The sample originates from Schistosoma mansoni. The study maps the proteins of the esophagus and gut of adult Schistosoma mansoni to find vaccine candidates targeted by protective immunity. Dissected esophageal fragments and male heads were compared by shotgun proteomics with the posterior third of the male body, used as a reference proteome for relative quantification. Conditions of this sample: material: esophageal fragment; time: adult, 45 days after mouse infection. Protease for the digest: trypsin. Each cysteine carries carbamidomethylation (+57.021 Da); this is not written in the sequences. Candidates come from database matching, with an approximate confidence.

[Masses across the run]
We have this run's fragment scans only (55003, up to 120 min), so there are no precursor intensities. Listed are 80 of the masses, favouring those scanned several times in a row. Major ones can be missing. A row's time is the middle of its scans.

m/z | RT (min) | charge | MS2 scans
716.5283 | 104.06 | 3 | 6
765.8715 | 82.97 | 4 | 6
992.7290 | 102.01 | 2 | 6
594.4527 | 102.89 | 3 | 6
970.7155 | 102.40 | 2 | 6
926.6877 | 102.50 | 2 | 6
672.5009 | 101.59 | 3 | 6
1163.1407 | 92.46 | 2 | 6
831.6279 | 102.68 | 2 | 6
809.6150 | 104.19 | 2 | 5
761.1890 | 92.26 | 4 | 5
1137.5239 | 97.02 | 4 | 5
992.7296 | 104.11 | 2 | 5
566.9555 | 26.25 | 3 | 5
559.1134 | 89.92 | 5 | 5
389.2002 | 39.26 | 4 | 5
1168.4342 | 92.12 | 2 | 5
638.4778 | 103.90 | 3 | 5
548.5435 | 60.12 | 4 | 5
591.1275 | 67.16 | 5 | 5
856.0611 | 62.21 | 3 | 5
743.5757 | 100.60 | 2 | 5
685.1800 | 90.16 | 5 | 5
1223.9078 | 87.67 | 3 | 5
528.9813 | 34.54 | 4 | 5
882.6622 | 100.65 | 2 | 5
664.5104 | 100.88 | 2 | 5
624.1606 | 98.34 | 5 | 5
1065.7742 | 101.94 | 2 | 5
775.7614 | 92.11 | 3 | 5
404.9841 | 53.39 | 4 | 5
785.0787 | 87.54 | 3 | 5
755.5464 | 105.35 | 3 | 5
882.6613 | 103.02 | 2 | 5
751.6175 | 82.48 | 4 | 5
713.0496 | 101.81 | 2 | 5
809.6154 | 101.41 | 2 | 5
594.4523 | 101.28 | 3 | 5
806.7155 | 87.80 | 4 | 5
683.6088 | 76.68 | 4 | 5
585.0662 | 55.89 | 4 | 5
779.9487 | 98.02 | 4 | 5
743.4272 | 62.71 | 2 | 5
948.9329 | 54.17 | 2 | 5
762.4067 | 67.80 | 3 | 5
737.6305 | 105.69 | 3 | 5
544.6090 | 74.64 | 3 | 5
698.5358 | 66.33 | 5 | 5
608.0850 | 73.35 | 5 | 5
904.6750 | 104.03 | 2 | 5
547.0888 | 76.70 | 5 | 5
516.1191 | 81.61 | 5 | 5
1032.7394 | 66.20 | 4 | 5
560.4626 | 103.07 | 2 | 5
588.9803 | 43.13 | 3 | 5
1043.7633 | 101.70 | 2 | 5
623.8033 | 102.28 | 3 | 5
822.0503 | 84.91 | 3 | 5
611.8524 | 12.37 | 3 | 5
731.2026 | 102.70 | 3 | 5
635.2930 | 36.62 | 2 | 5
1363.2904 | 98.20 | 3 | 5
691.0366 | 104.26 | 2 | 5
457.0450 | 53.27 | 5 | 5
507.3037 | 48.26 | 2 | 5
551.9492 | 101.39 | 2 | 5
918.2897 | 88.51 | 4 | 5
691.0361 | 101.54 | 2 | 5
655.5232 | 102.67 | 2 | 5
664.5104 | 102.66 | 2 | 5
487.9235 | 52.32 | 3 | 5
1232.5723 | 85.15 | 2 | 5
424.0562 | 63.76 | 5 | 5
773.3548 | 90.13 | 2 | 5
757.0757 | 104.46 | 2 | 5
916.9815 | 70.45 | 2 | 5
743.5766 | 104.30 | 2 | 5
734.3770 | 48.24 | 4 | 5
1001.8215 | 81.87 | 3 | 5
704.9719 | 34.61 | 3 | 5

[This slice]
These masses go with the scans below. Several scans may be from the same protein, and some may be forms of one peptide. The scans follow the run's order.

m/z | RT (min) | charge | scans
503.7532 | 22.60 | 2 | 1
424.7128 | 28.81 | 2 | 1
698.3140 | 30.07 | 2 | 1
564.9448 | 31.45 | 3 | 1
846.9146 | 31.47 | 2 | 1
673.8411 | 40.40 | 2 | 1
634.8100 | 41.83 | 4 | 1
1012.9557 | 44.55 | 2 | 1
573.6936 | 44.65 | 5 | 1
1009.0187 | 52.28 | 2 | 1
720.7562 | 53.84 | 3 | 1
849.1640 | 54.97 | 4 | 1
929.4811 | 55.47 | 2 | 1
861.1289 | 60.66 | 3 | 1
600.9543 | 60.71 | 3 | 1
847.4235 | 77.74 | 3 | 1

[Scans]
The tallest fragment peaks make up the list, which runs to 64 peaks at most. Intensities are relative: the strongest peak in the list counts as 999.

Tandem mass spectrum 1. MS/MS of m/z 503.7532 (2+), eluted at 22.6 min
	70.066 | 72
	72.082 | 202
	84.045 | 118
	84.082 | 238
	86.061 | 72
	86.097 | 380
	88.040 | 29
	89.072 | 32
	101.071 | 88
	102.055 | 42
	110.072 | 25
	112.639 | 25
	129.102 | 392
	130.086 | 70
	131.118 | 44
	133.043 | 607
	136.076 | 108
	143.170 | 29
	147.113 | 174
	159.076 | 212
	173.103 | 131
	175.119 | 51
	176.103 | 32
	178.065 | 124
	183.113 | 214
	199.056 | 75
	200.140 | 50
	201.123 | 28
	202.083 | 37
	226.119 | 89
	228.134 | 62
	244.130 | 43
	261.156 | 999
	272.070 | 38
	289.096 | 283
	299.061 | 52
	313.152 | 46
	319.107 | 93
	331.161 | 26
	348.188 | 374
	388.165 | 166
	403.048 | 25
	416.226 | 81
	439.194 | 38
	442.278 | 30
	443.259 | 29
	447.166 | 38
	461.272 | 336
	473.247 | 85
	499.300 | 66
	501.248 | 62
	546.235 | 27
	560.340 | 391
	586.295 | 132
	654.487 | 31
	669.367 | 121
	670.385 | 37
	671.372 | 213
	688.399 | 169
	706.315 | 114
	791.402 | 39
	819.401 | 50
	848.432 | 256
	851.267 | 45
Peaks accounted for: 261.156 (y2), 133.043 (C(cam) immonium), 129.102 (y1-H2O), 560.340 (y5), 86.097 (L/I immonium), 348.188 (y3), 461.272 (y4), 289.096 (int CQ), 848.432 (y7), 84.082 (K-NH3 immonium), 183.113 (int LS-H2O), 671.372 (y6-NH3), 159.076 (b2), 72.082 (V immonium), 147.113 (y1), 688.399 (y6), 388.165 (int CQV), 84.045 (Q-NH3 immonium), 319.107 (b3), 101.071 (Q immonium), 130.086 (y1-NH3), 228.134 (int QV), 501.248 (int CQVL), 200.140 (int QV-CO), 244.130 (y2-NH3), 447.166 (b4), 202.083 (int SN), 670.385 (y6-H2O), 443.259 (y4-H2O), 201.123 (int LS), 546.235 (b5), 331.161 (y3-NH3)
Top candidate: SACQVLSNK
Chance of being right: 99%

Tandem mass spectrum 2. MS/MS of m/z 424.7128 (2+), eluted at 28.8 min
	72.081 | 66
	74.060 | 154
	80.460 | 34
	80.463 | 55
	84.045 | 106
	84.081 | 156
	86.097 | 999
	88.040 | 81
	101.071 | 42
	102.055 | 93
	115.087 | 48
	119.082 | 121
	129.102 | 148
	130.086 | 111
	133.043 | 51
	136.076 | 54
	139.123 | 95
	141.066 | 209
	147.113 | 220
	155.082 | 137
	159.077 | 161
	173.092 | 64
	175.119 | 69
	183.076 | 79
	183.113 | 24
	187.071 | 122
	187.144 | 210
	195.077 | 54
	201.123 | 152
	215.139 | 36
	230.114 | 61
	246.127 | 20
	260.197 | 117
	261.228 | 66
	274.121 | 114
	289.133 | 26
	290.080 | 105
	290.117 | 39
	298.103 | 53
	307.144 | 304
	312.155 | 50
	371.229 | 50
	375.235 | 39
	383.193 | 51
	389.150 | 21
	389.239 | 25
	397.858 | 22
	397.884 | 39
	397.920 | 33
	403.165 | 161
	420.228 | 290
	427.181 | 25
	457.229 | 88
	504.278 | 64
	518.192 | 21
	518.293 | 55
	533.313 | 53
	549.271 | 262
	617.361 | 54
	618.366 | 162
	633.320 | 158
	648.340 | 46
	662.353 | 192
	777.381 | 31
Peaks accounted for: 86.097 (L/I immonium), 549.271 (y4), 147.113 (y1), 662.353 (y5), 403.165 (int LCE), 159.077 (a2), 84.081 (K-NH3 immonium), 129.102 (y1-H2O), 187.071 (b2), 260.197 (y2), 130.086 (y1-NH3), 84.045 (E-H2O immonium), 102.055 (E immonium), 88.040 (D immonium), 133.043 (C(cam) immonium), 371.229 (y3-H2O), 777.381 (y6), 389.239 (y3), 518.192 (int DLCE), 389.150 (int DLC)
Top candidate: ADLCEIK
Chance of being right: 98%

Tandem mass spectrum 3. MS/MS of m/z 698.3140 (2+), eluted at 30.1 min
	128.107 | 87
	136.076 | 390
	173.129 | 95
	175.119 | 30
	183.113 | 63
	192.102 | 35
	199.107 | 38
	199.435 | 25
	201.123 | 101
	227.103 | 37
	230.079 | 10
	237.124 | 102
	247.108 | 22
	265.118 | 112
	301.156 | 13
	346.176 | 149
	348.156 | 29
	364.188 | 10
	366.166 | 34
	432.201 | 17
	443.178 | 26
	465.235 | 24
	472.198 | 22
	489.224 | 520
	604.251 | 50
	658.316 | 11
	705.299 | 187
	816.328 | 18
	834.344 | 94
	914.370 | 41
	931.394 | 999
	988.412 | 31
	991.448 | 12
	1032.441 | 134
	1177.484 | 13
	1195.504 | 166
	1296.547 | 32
Peaks accounted for: 931.394 (y8), 489.224 (y4), 136.076 (Y immonium), 705.299 (y6), 1195.504 (y10), 346.176 (b3-H2O), 1032.441 (y9), 265.118 (int TY), 237.124 (int TY-CO), 201.123 (b2), 173.129 (a2), 834.344 (y7), 183.113 (b2-H2O), 604.251 (y5), 914.370 (y8-NH3), 199.107 (int TP), 227.103 (int PE), 366.166 (int TYT), 1296.547 (y11), 175.119 (y1), 348.156 (int TYT-H2O), 443.178 (int PETD), 465.235 (b4), 247.108 (int TY-H2O), 472.198 (y4-NH3), 816.328 (y7-H2O), 432.201 (y3), 1177.484 (y10-H2O), 364.188 (b3)
Top candidate: VTYTPETDGPCR
Chance of being right: 99%

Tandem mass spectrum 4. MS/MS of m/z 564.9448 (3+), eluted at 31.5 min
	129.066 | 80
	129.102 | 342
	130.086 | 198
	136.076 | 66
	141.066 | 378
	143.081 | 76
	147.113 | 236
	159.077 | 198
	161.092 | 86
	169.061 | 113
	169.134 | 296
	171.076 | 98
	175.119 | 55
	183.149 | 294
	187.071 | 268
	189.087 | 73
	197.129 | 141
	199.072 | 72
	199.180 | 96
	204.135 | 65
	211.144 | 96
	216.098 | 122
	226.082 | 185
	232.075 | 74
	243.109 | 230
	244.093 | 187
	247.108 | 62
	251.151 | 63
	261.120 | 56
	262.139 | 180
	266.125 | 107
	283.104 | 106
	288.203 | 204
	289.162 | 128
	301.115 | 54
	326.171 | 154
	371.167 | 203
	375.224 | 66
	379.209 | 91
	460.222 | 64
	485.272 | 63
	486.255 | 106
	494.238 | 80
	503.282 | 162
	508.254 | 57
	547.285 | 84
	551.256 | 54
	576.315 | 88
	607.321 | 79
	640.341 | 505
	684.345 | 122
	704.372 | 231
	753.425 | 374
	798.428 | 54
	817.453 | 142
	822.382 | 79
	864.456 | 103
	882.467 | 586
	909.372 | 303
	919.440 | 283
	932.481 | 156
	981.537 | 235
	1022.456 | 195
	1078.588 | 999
Peaks accounted for: 1078.588 (y9), 882.467 (y7), 640.341 (y5), 753.425 (y6), 129.102 (y1-H2O), 169.134 (int PV-CO), 187.071 (b2), 147.113 (y1), 981.537 (y8), 704.372 (int PVEIHQ), 243.109 (int QN), 130.086 (y1-NH3), 159.077 (a2), 244.093 (b3), 226.082 (b3-H2O), 262.139 (y2), 503.282 (y4), 326.171 (int EPV), 197.129 (int PV), 216.098 (a3), 169.061 (b2-H2O), 266.125 (int HQ), 486.255 (y4-NH3), 864.456 (y7-H2O), 379.209 (int IHQ), 576.315 (int PVEIH), 494.238 (int HQID), 375.224 (y3), 251.151 (int IH), 485.272 (y4-H2O), 508.254 (int EIHQ), 301.115 (int DGQ)
Top candidate: ADGQNEPVEIHQIDK
Chance of being right: 99%

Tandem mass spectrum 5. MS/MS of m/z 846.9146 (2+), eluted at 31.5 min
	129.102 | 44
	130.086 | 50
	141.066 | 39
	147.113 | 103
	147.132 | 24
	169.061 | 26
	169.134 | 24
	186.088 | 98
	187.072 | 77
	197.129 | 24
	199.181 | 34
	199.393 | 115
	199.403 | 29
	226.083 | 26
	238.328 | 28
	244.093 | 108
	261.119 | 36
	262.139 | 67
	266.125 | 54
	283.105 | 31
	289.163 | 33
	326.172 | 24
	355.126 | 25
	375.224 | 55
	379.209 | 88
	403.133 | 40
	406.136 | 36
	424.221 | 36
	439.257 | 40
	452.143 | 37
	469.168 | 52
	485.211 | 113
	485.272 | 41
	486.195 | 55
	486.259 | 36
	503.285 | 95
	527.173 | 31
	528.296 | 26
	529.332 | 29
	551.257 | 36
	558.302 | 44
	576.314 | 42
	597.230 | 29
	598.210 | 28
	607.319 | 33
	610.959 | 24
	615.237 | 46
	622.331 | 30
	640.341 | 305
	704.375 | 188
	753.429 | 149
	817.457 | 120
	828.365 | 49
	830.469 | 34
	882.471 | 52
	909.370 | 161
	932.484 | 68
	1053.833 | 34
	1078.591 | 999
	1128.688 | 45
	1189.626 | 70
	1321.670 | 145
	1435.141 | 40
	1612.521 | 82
Same neutral mass as scan 4, at another charge and at about the same time. Shared peaks include that scan's y1, y2, y3, y4, y5, y6, y7 and y9.
Peaks accounted for: 1078.591 (y9), 640.341 (y5), 704.375 (int PVEIHQ), 753.429 (y6), 1321.670 (y11), 244.093 (b3), 147.113 (y1), 186.088 (int GQ), 503.285 (y4), 379.209 (int IHQ), 187.072 (b2), 1189.626 (y10-H2O), 262.139 (y2), 486.195 (b5), 375.224 (y3), 266.125 (int HQ), 882.471 (y7), 469.168 (b5-NH3), 130.086 (y1-NH3), 615.237 (b6), 129.102 (y1-H2O), 576.314 (int PVEIH), 485.272 (y4-H2O), 439.257 (int PVEI), 486.259 (y4-NH3), 622.331 (y5-H2O), 597.230 (b6-H2O), 598.210 (b6-NH3), 226.083 (b3-H2O), 169.061 (b2-H2O), 355.126 (b4-NH3), 197.129 (int PV), 326.172 (int EPV), 169.134 (int PV-CO)
Top candidate: ADGQNEPVEIHQIDK
Chance of being right: 99%

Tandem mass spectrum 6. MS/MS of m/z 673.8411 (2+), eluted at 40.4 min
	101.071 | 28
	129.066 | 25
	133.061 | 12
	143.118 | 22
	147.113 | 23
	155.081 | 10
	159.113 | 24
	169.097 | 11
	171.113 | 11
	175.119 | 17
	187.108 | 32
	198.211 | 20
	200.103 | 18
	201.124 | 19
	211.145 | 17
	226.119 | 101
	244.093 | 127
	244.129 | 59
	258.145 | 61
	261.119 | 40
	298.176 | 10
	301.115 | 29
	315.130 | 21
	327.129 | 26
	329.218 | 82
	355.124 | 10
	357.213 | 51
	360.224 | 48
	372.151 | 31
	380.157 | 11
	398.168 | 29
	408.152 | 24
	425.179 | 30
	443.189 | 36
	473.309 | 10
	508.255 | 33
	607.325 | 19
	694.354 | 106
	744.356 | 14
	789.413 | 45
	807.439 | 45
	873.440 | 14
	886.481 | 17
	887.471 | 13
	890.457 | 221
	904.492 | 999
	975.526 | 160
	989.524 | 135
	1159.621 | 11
Peaks accounted for: 904.492 (y8), 975.526 (y9), 244.093 (b3), 694.354 (y6), 807.439 (y7), 443.189 (b5), 508.255 (y4), 372.151 (b4), 425.179 (b5-H2O), 301.115 (int GDQ), 101.071 (a2), 129.066 (b2), 315.130 (int DQA), 201.124 (int LS), 607.325 (y5), 200.103 (int QA), 211.145 (int PL), 886.481 (y8-H2O), 175.119 (y1), 887.471 (y8-NH3), 169.097 (int AP), 298.176 (int PLS), 355.124 (b4-NH3)
Top candidate: AGDQAPLSVTMTR
Chance of being right: 99%
Likely interfering peptide: VSGLVTDNSINVK (2+), giving 147.113 (y1), 187.108 (b2), 244.129 (b3), 357.213 (b4), 360.224 (y3), 473.309 (y4), 789.413 (y7), 890.457 (y8), 989.524 (y9)

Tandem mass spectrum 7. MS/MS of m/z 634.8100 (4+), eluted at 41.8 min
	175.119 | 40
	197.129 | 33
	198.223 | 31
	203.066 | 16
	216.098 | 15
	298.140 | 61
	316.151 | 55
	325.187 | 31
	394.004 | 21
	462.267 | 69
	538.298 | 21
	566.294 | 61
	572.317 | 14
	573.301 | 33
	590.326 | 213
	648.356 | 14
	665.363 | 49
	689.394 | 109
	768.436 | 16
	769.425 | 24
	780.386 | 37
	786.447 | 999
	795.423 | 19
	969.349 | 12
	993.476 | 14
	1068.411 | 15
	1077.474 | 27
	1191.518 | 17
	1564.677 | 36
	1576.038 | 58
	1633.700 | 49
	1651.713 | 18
Peaks accounted for: 786.447 (y7), 590.326 (y5), 689.394 (y6), 462.267 (y4), 298.140 (b3-H2O), 566.294 (b5), 316.151 (b3), 665.363 (b6), 1633.700 (b15-H2O), 175.119 (y1), 780.386 (b7), 1564.677 (b14), 573.301 (y5-NH3), 197.129 (int VP), 325.187 (int PVQ), 1077.474 (b9), 769.425 (y7-NH3), 538.298 (a5), 1651.713 (b15), 1191.518 (b10), 768.436 (y7-H2O), 203.066 (b2), 216.098 (int NT)
Top candidate: DSLLHVDCHNTTGNSVPVQSSIR
Chance of being right: 99%

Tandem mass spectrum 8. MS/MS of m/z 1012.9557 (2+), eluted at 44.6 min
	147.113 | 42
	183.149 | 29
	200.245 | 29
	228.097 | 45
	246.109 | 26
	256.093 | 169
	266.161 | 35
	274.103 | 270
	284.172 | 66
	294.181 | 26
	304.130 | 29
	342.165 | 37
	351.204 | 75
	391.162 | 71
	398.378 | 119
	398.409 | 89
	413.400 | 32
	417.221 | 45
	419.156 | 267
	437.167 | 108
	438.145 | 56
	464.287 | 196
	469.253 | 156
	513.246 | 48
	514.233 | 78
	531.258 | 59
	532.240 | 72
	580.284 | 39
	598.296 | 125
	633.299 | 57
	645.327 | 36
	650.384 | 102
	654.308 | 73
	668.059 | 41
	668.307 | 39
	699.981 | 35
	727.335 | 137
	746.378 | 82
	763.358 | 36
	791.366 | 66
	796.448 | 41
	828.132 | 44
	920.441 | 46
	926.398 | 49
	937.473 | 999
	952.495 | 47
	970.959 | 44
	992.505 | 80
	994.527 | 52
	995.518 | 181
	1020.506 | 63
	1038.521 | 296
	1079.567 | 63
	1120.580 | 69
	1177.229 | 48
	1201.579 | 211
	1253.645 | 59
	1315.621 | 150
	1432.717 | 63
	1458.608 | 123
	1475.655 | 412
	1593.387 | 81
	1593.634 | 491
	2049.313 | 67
Peaks accounted for: 937.473 (y8), 1475.655 (y12), 1038.521 (y9), 274.103 (b3), 419.156 (b4-H2O), 1201.579 (y10), 256.093 (b3-H2O), 469.253 (y4), 1315.621 (y11), 727.335 (y6), 598.296 (y5), 437.167 (b4), 654.308 (int PLEEGQ), 532.240 (b5-H2O), 284.172 (y2), 1020.506 (y9-H2O), 438.145 (int CNY), 920.441 (y8-NH3), 147.113 (y1), 580.284 (y5-H2O), 266.161 (y2-H2O), 246.109 (a3)
Top candidate: DGTYICNYTPLEEGQHK
Chance of being right: 99%
Likely interfering peptide: SSIHENSGNHLDNLSPTNQFVITDNQR (3+), giving 417.221 (y3), 633.299 (y5), 746.378 (y6), 926.398 (b9), 1120.580 (y9), 1432.717 (y12)

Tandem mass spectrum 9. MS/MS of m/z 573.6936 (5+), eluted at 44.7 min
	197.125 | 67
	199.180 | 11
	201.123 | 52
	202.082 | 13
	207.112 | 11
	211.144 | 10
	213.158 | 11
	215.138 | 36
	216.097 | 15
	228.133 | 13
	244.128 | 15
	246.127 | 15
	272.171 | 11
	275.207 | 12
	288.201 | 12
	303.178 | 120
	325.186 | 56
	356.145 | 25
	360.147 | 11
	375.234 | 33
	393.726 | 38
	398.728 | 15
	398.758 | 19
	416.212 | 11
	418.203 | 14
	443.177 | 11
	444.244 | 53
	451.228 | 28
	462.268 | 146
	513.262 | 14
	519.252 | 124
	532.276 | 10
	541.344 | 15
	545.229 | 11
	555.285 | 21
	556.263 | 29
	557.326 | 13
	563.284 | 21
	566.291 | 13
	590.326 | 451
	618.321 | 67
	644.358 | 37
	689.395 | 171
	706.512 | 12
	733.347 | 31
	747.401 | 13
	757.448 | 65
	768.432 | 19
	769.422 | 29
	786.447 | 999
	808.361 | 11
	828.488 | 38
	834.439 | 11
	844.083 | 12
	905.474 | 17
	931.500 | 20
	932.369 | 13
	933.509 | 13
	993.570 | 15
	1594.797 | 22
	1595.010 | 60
Compared with scan 7, the neutral mass is about 328.22 Da heavier. Recurring here: that scan's y4, y5, y6 and y7. Moved by the same mass: scan 7's b3 to 644.358 (b6 here), b6 to 993.570 (b9 here).
Peaks accounted for: 786.447 (y7), 590.326 (y5), 689.395 (y6), 462.268 (y4), 757.448 (b7), 325.186 (int PVQ), 444.244 (b4), 201.123 (b2), 393.726 (y7^2+), 644.358 (b6), 375.234 (y3), 769.422 (y7-NH3), 768.432 (y7-H2O), 244.128 (int KD), 993.570 (b9), 216.097 (int NT), 513.262 (b5-H2O), 228.133 (int VQ), 202.082 (int NS), 288.201 (y2), 416.212 (int QSSI)
Top candidate: SLKDSLLHVDCHNTTGNSVPVQSSIR
Chance of being right: 90%

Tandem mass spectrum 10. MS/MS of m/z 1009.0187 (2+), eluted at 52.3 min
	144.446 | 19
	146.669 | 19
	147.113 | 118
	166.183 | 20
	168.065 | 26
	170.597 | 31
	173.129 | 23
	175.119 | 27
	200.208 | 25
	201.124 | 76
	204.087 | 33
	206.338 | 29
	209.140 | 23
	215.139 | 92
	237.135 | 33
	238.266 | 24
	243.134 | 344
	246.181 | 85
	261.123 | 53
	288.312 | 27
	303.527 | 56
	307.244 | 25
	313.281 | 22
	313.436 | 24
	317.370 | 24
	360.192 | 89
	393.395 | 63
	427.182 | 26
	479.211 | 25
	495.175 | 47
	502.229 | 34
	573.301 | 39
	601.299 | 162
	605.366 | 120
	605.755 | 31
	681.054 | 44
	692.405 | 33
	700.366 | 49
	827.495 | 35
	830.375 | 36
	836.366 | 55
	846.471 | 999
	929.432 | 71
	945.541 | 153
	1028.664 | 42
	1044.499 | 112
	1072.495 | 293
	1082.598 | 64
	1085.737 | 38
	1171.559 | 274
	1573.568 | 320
Peaks accounted for: 846.471 (y8), 243.134 (b2), 1072.495 (b9), 1171.559 (b10), 601.299 (int PGSPYV), 945.541 (y9), 605.366 (y5), 147.113 (y1), 1044.499 (a9), 215.139 (a2), 360.192 (int PYV), 246.181 (y2), 201.124 (int VT), 1082.598 (y10), 836.366 (b7), 261.123 (int PY), 495.175 (int TYDD), 502.229 (int PGSPY), 237.135 (int VH), 479.211 (int VTYD), 173.129 (int VT-CO), 209.140 (int VH-CO)
Top candidate: IEVTYDDVHVPGSPYVVK
Chance of being right: 99%

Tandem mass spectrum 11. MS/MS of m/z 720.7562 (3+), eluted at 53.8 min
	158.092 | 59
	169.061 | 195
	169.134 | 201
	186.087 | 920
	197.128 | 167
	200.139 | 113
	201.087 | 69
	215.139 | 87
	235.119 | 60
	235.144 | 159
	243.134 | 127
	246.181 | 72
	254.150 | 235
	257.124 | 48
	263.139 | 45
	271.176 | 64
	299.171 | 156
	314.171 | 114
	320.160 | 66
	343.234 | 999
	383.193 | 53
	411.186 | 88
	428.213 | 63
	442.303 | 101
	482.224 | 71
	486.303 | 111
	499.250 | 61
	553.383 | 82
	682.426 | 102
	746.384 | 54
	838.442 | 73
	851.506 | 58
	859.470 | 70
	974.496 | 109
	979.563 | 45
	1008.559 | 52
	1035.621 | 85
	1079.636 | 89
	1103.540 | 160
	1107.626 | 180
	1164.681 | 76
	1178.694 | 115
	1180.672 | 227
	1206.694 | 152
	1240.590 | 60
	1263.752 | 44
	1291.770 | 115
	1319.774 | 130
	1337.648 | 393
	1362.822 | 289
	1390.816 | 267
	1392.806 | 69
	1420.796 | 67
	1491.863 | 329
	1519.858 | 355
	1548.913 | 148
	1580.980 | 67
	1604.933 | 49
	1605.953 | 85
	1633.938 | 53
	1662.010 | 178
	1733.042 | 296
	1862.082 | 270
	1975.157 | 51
Peaks accounted for: 343.234 (y3), 186.087 (b2), 1733.042 (y16), 1862.082 (y17), 1180.672 (y11), 169.134 (int VP-CO), 169.061 (b2-NH3), 1662.010 (y15), 197.128 (int VP), 299.171 (b3), 1548.913 (y14), 243.134 (int IE), 314.171 (int IEA), 442.303 (y4), 411.186 (b4-NH3), 215.139 (int IE-CO), 1164.681 (b11), 246.181 (y2), 482.224 (b5-NH3), 201.087 (int EA), 271.176 (a3), 428.213 (b4), 499.250 (b5), 158.092 (a2), 1975.157 (y18), 257.124 (int QQ), 979.563 (y9-NH3)
Top candidate: ANIEAIVLRPSGLQQQVPVK
Chance of being right: 99%

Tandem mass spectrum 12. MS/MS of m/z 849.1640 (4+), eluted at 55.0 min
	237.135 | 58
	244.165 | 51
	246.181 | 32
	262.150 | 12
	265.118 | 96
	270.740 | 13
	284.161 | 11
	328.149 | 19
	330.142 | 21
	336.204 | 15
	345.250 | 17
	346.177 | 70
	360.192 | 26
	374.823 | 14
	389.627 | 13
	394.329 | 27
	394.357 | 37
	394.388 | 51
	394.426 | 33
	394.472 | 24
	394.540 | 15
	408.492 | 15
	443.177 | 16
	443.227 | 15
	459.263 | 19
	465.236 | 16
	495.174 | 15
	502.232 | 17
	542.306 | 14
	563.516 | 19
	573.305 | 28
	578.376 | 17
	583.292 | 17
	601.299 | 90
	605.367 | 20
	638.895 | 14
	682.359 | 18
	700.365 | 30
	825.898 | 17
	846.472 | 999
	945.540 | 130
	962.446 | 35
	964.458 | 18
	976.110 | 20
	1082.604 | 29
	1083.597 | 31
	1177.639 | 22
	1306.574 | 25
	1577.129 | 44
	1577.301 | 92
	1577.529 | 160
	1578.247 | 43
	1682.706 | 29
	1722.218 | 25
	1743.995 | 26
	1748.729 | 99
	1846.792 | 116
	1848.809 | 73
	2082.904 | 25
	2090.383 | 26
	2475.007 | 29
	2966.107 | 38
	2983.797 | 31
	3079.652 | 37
Relative to scan 10, this peptide measures about 1376.60 Da heavier. Recurring here: that scan's y2, y5, y8, y9 and y10.
Peaks accounted for: 846.472 (y8), 945.540 (y9), 265.118 (int TY), 601.299 (int PGSPYV), 346.177 (b3-H2O), 237.135 (int VH), 246.181 (y2), 1082.604 (y10), 360.192 (int PYV), 605.367 (y5), 459.263 (int PYVV), 328.149 (int TPE), 345.250 (y3), 502.232 (int PGSPY), 465.236 (b4), 443.177 (int PETD), 336.204 (int VHV), 495.174 (int TYDD)
Top candidate: VTYTPETDGPCRIEVTYDDVHVPGSPYVVK
Chance of being right: 60%
Lower-ranked matches: none of these - 40%

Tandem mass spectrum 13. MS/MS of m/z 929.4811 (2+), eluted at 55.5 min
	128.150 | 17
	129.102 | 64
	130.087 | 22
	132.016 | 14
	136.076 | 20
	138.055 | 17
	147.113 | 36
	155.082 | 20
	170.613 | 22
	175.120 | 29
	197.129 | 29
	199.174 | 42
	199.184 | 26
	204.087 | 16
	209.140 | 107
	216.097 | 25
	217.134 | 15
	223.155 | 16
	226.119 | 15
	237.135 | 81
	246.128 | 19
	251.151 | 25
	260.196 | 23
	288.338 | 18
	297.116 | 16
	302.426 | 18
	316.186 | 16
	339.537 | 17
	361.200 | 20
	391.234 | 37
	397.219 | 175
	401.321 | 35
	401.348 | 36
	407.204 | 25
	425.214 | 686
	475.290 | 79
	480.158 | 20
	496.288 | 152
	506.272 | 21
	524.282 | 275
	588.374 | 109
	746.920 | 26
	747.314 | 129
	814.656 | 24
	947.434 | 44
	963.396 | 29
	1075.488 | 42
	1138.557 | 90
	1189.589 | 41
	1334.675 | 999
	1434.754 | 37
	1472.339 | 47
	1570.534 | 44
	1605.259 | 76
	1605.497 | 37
Peaks accounted for: 1334.675 (y12), 425.214 (b4), 524.282 (b5), 397.219 (a4), 496.288 (a5), 588.374 (y5), 209.140 (int HV-CO), 1138.557 (y10), 237.135 (int HV), 475.290 (y4), 129.102 (y1-H2O), 147.113 (y1), 197.129 (int VP), 251.151 (int IH), 216.097 (int SQ), 407.204 (b4-H2O), 260.196 (y2), 130.087 (y1-NH3), 506.272 (b5-H2O), 480.158 (int CGFD), 223.155 (int IH-CO)
Top candidate: SSIHVPVACGFDISQIK
Chance of being right: 90%

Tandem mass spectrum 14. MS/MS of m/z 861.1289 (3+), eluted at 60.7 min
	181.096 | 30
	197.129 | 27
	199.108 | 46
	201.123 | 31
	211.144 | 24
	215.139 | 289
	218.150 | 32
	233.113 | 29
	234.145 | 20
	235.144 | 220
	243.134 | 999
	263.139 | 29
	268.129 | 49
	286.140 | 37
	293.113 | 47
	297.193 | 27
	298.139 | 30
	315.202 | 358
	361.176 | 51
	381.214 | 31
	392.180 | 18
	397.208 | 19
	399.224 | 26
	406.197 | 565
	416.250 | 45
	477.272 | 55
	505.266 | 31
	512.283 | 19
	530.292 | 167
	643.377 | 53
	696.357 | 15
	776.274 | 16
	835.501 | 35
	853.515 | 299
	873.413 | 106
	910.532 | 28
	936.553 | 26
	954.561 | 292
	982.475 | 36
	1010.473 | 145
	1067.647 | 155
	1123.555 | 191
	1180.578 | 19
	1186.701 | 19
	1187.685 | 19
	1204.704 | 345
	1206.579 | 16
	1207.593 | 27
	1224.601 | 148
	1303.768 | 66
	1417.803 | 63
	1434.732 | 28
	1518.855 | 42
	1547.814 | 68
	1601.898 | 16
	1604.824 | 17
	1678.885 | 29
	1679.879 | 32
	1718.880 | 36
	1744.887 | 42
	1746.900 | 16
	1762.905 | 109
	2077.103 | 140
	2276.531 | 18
Peaks accounted for: 243.134 (b2), 406.197 (b3), 315.202 (y3), 1204.704 (y12), 853.515 (y9), 954.561 (y10), 215.139 (a2), 235.144 (int YV-CO), 530.292 (y6), 1067.647 (y11), 2077.103 (y20), 1303.768 (y13), 1417.803 (y14), 477.272 (a4), 643.377 (y7), 268.129 (int PTS-H2O), 293.113 (int EY), 199.108 (int PT), 416.250 (y4), 1518.855 (y15), 286.140 (int PTS), 835.501 (y9-H2O), 1679.879 (y16 13C), 218.150 (y2), 201.123 (y2-NH3), 505.266 (b4), 181.096 (int PT-H2O), 263.139 (int YV), 1678.885 (y16), 197.129 (int VP), 297.193 (y3-H2O), 936.553 (y10-H2O), 399.224 (y4-NH3), 211.144 (int PL), 512.283 (y6-H2O), 1186.701 (y12-H2O), 1187.685 (y12-NH3), 392.180 (int EYV)
Top candidate: IEYVPTSLCTNVHITPLIGGTPAK
Chance of being right: 99%

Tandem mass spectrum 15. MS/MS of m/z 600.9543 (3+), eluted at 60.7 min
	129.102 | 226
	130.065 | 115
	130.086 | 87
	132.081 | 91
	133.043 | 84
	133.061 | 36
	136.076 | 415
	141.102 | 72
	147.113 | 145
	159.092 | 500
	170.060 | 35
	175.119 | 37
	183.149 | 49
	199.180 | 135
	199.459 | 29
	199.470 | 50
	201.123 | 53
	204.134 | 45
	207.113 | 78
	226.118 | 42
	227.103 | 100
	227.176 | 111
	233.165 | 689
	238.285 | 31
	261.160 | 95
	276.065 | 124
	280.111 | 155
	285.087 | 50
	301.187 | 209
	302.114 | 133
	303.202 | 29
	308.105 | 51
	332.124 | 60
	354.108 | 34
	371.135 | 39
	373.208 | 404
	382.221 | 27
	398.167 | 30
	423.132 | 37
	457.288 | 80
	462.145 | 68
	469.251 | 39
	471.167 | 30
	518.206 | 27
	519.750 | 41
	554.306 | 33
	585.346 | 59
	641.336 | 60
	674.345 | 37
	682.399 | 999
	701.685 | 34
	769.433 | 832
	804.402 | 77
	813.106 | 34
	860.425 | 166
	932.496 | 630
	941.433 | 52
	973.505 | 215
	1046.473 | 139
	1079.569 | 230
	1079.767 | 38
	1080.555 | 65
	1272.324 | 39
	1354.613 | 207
Peaks accounted for: 682.399 (y6), 769.433 (y7), 233.165 (a2), 932.496 (y8), 159.092 (W immonium), 136.076 (Y immonium), 1079.569 (y9), 129.102 (y1-H2O), 301.187 (y3), 1354.613 (y11), 280.111 (int CF-CO), 147.113 (y1), 302.114 (int WD), 276.065 (int DC), 261.160 (b2), 130.086 (y1-NH3), 133.043 (C(cam) immonium), 457.288 (y4), 462.145 (int WDC), 585.346 (y5), 308.105 (int CF), 204.134 (y2), 226.118 (int PQ), 469.251 (int SPQR), 423.132 (int DCF), 471.167 (int CFY), 398.167 (int FYS), 382.221 (int PQR)
Top candidate: FLWDCFYSPQRPGK
Chance of being right: 99%

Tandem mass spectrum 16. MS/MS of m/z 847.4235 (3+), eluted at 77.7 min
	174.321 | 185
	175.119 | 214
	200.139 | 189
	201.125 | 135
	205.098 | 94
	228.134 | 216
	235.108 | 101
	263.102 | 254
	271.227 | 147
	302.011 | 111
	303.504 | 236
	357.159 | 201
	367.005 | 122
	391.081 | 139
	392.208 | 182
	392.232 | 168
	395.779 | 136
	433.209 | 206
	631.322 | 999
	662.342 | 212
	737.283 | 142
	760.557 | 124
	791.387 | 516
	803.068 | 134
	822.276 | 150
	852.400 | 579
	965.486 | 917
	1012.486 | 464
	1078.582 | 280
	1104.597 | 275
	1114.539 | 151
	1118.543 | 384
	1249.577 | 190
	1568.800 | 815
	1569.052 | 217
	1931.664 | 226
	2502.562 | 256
Peaks accounted for: 965.486 (b8), 852.400 (b7), 791.387 (y7), 1118.543 (y10), 1078.582 (b9), 228.134 (b2), 175.119 (y1), 662.342 (y6), 1249.577 (y11), 200.139 (a2)
Top candidate: NILHEMNIINVMNNVESTALDR
Chance of being right: 90%

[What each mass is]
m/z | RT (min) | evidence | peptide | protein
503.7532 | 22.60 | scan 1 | SACQVLSNK | Filamin-related (A0A5K4F659)
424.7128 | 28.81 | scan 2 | ADLCEIK | Filamin-related (A0A5K4F659)
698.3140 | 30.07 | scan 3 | VTYTPETDGPCR | Filamin-related (A0A5K4F659)
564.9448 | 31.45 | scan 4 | ADGQNEPVEIHQIDK | Filamin-related (A0A5K4F659)
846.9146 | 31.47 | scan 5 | ADGQNEPVEIHQIDK | Filamin-related (A0A5K4F659)
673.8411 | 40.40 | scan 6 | AGDQAPLSVTMTR | Filamin-related (A0A5K4F659)
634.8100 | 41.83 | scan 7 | DSLLHVDCHNTTGNSVPVQSSIR | Filamin-related (A0A5K4F659)
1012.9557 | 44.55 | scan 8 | DGTYICNYTPLEEGQHK | Filamin-related (A0A5K4F659)
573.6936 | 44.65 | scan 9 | SLKDSLLHVDCHNTTGNSVPVQSSIR | Filamin-related (A0A5K4F659)
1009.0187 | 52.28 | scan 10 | IEVTYDDVHVPGSPYVVK | Filamin-related (A0A5K4F659)
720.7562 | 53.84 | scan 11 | ANIEAIVLRPSGLQQQVPVK | Filamin-related (A0A5K4F659)
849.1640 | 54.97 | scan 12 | VTYTPETDGPCRIEVTYDDVHVPGSPYVVK (uncertain) | Filamin-related (A0A5K4F659), if the peptide is right
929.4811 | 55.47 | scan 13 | SSIHVPVACGFDISQIK | Filamin-related (A0A5K4F659)
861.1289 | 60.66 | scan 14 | IEYVPTSLCTNVHITPLIGGTPAK | Filamin-related (A0A5K4F659)
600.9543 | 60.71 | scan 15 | FLWDCFYSPQRPGK | Filamin-related (A0A5K4F659)
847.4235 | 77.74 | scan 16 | NILHEMNIINVMNNVESTALDR | Filamin-related (A0A5K4F659)

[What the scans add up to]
- Scans 1, 2, 3, 4, 5, 6, 7, 8, 9, 10, 11, 13, 14, 15 and 16: 14 peptides of Filamin-related (A0A5K4F659). These scans cover residues 510-551, 711-736, 848-888, 970-991, 1329-1354, 1546-1575, 1703-1709 and 1829-1848 of its 2723 residues. Scan 12 may belong here too.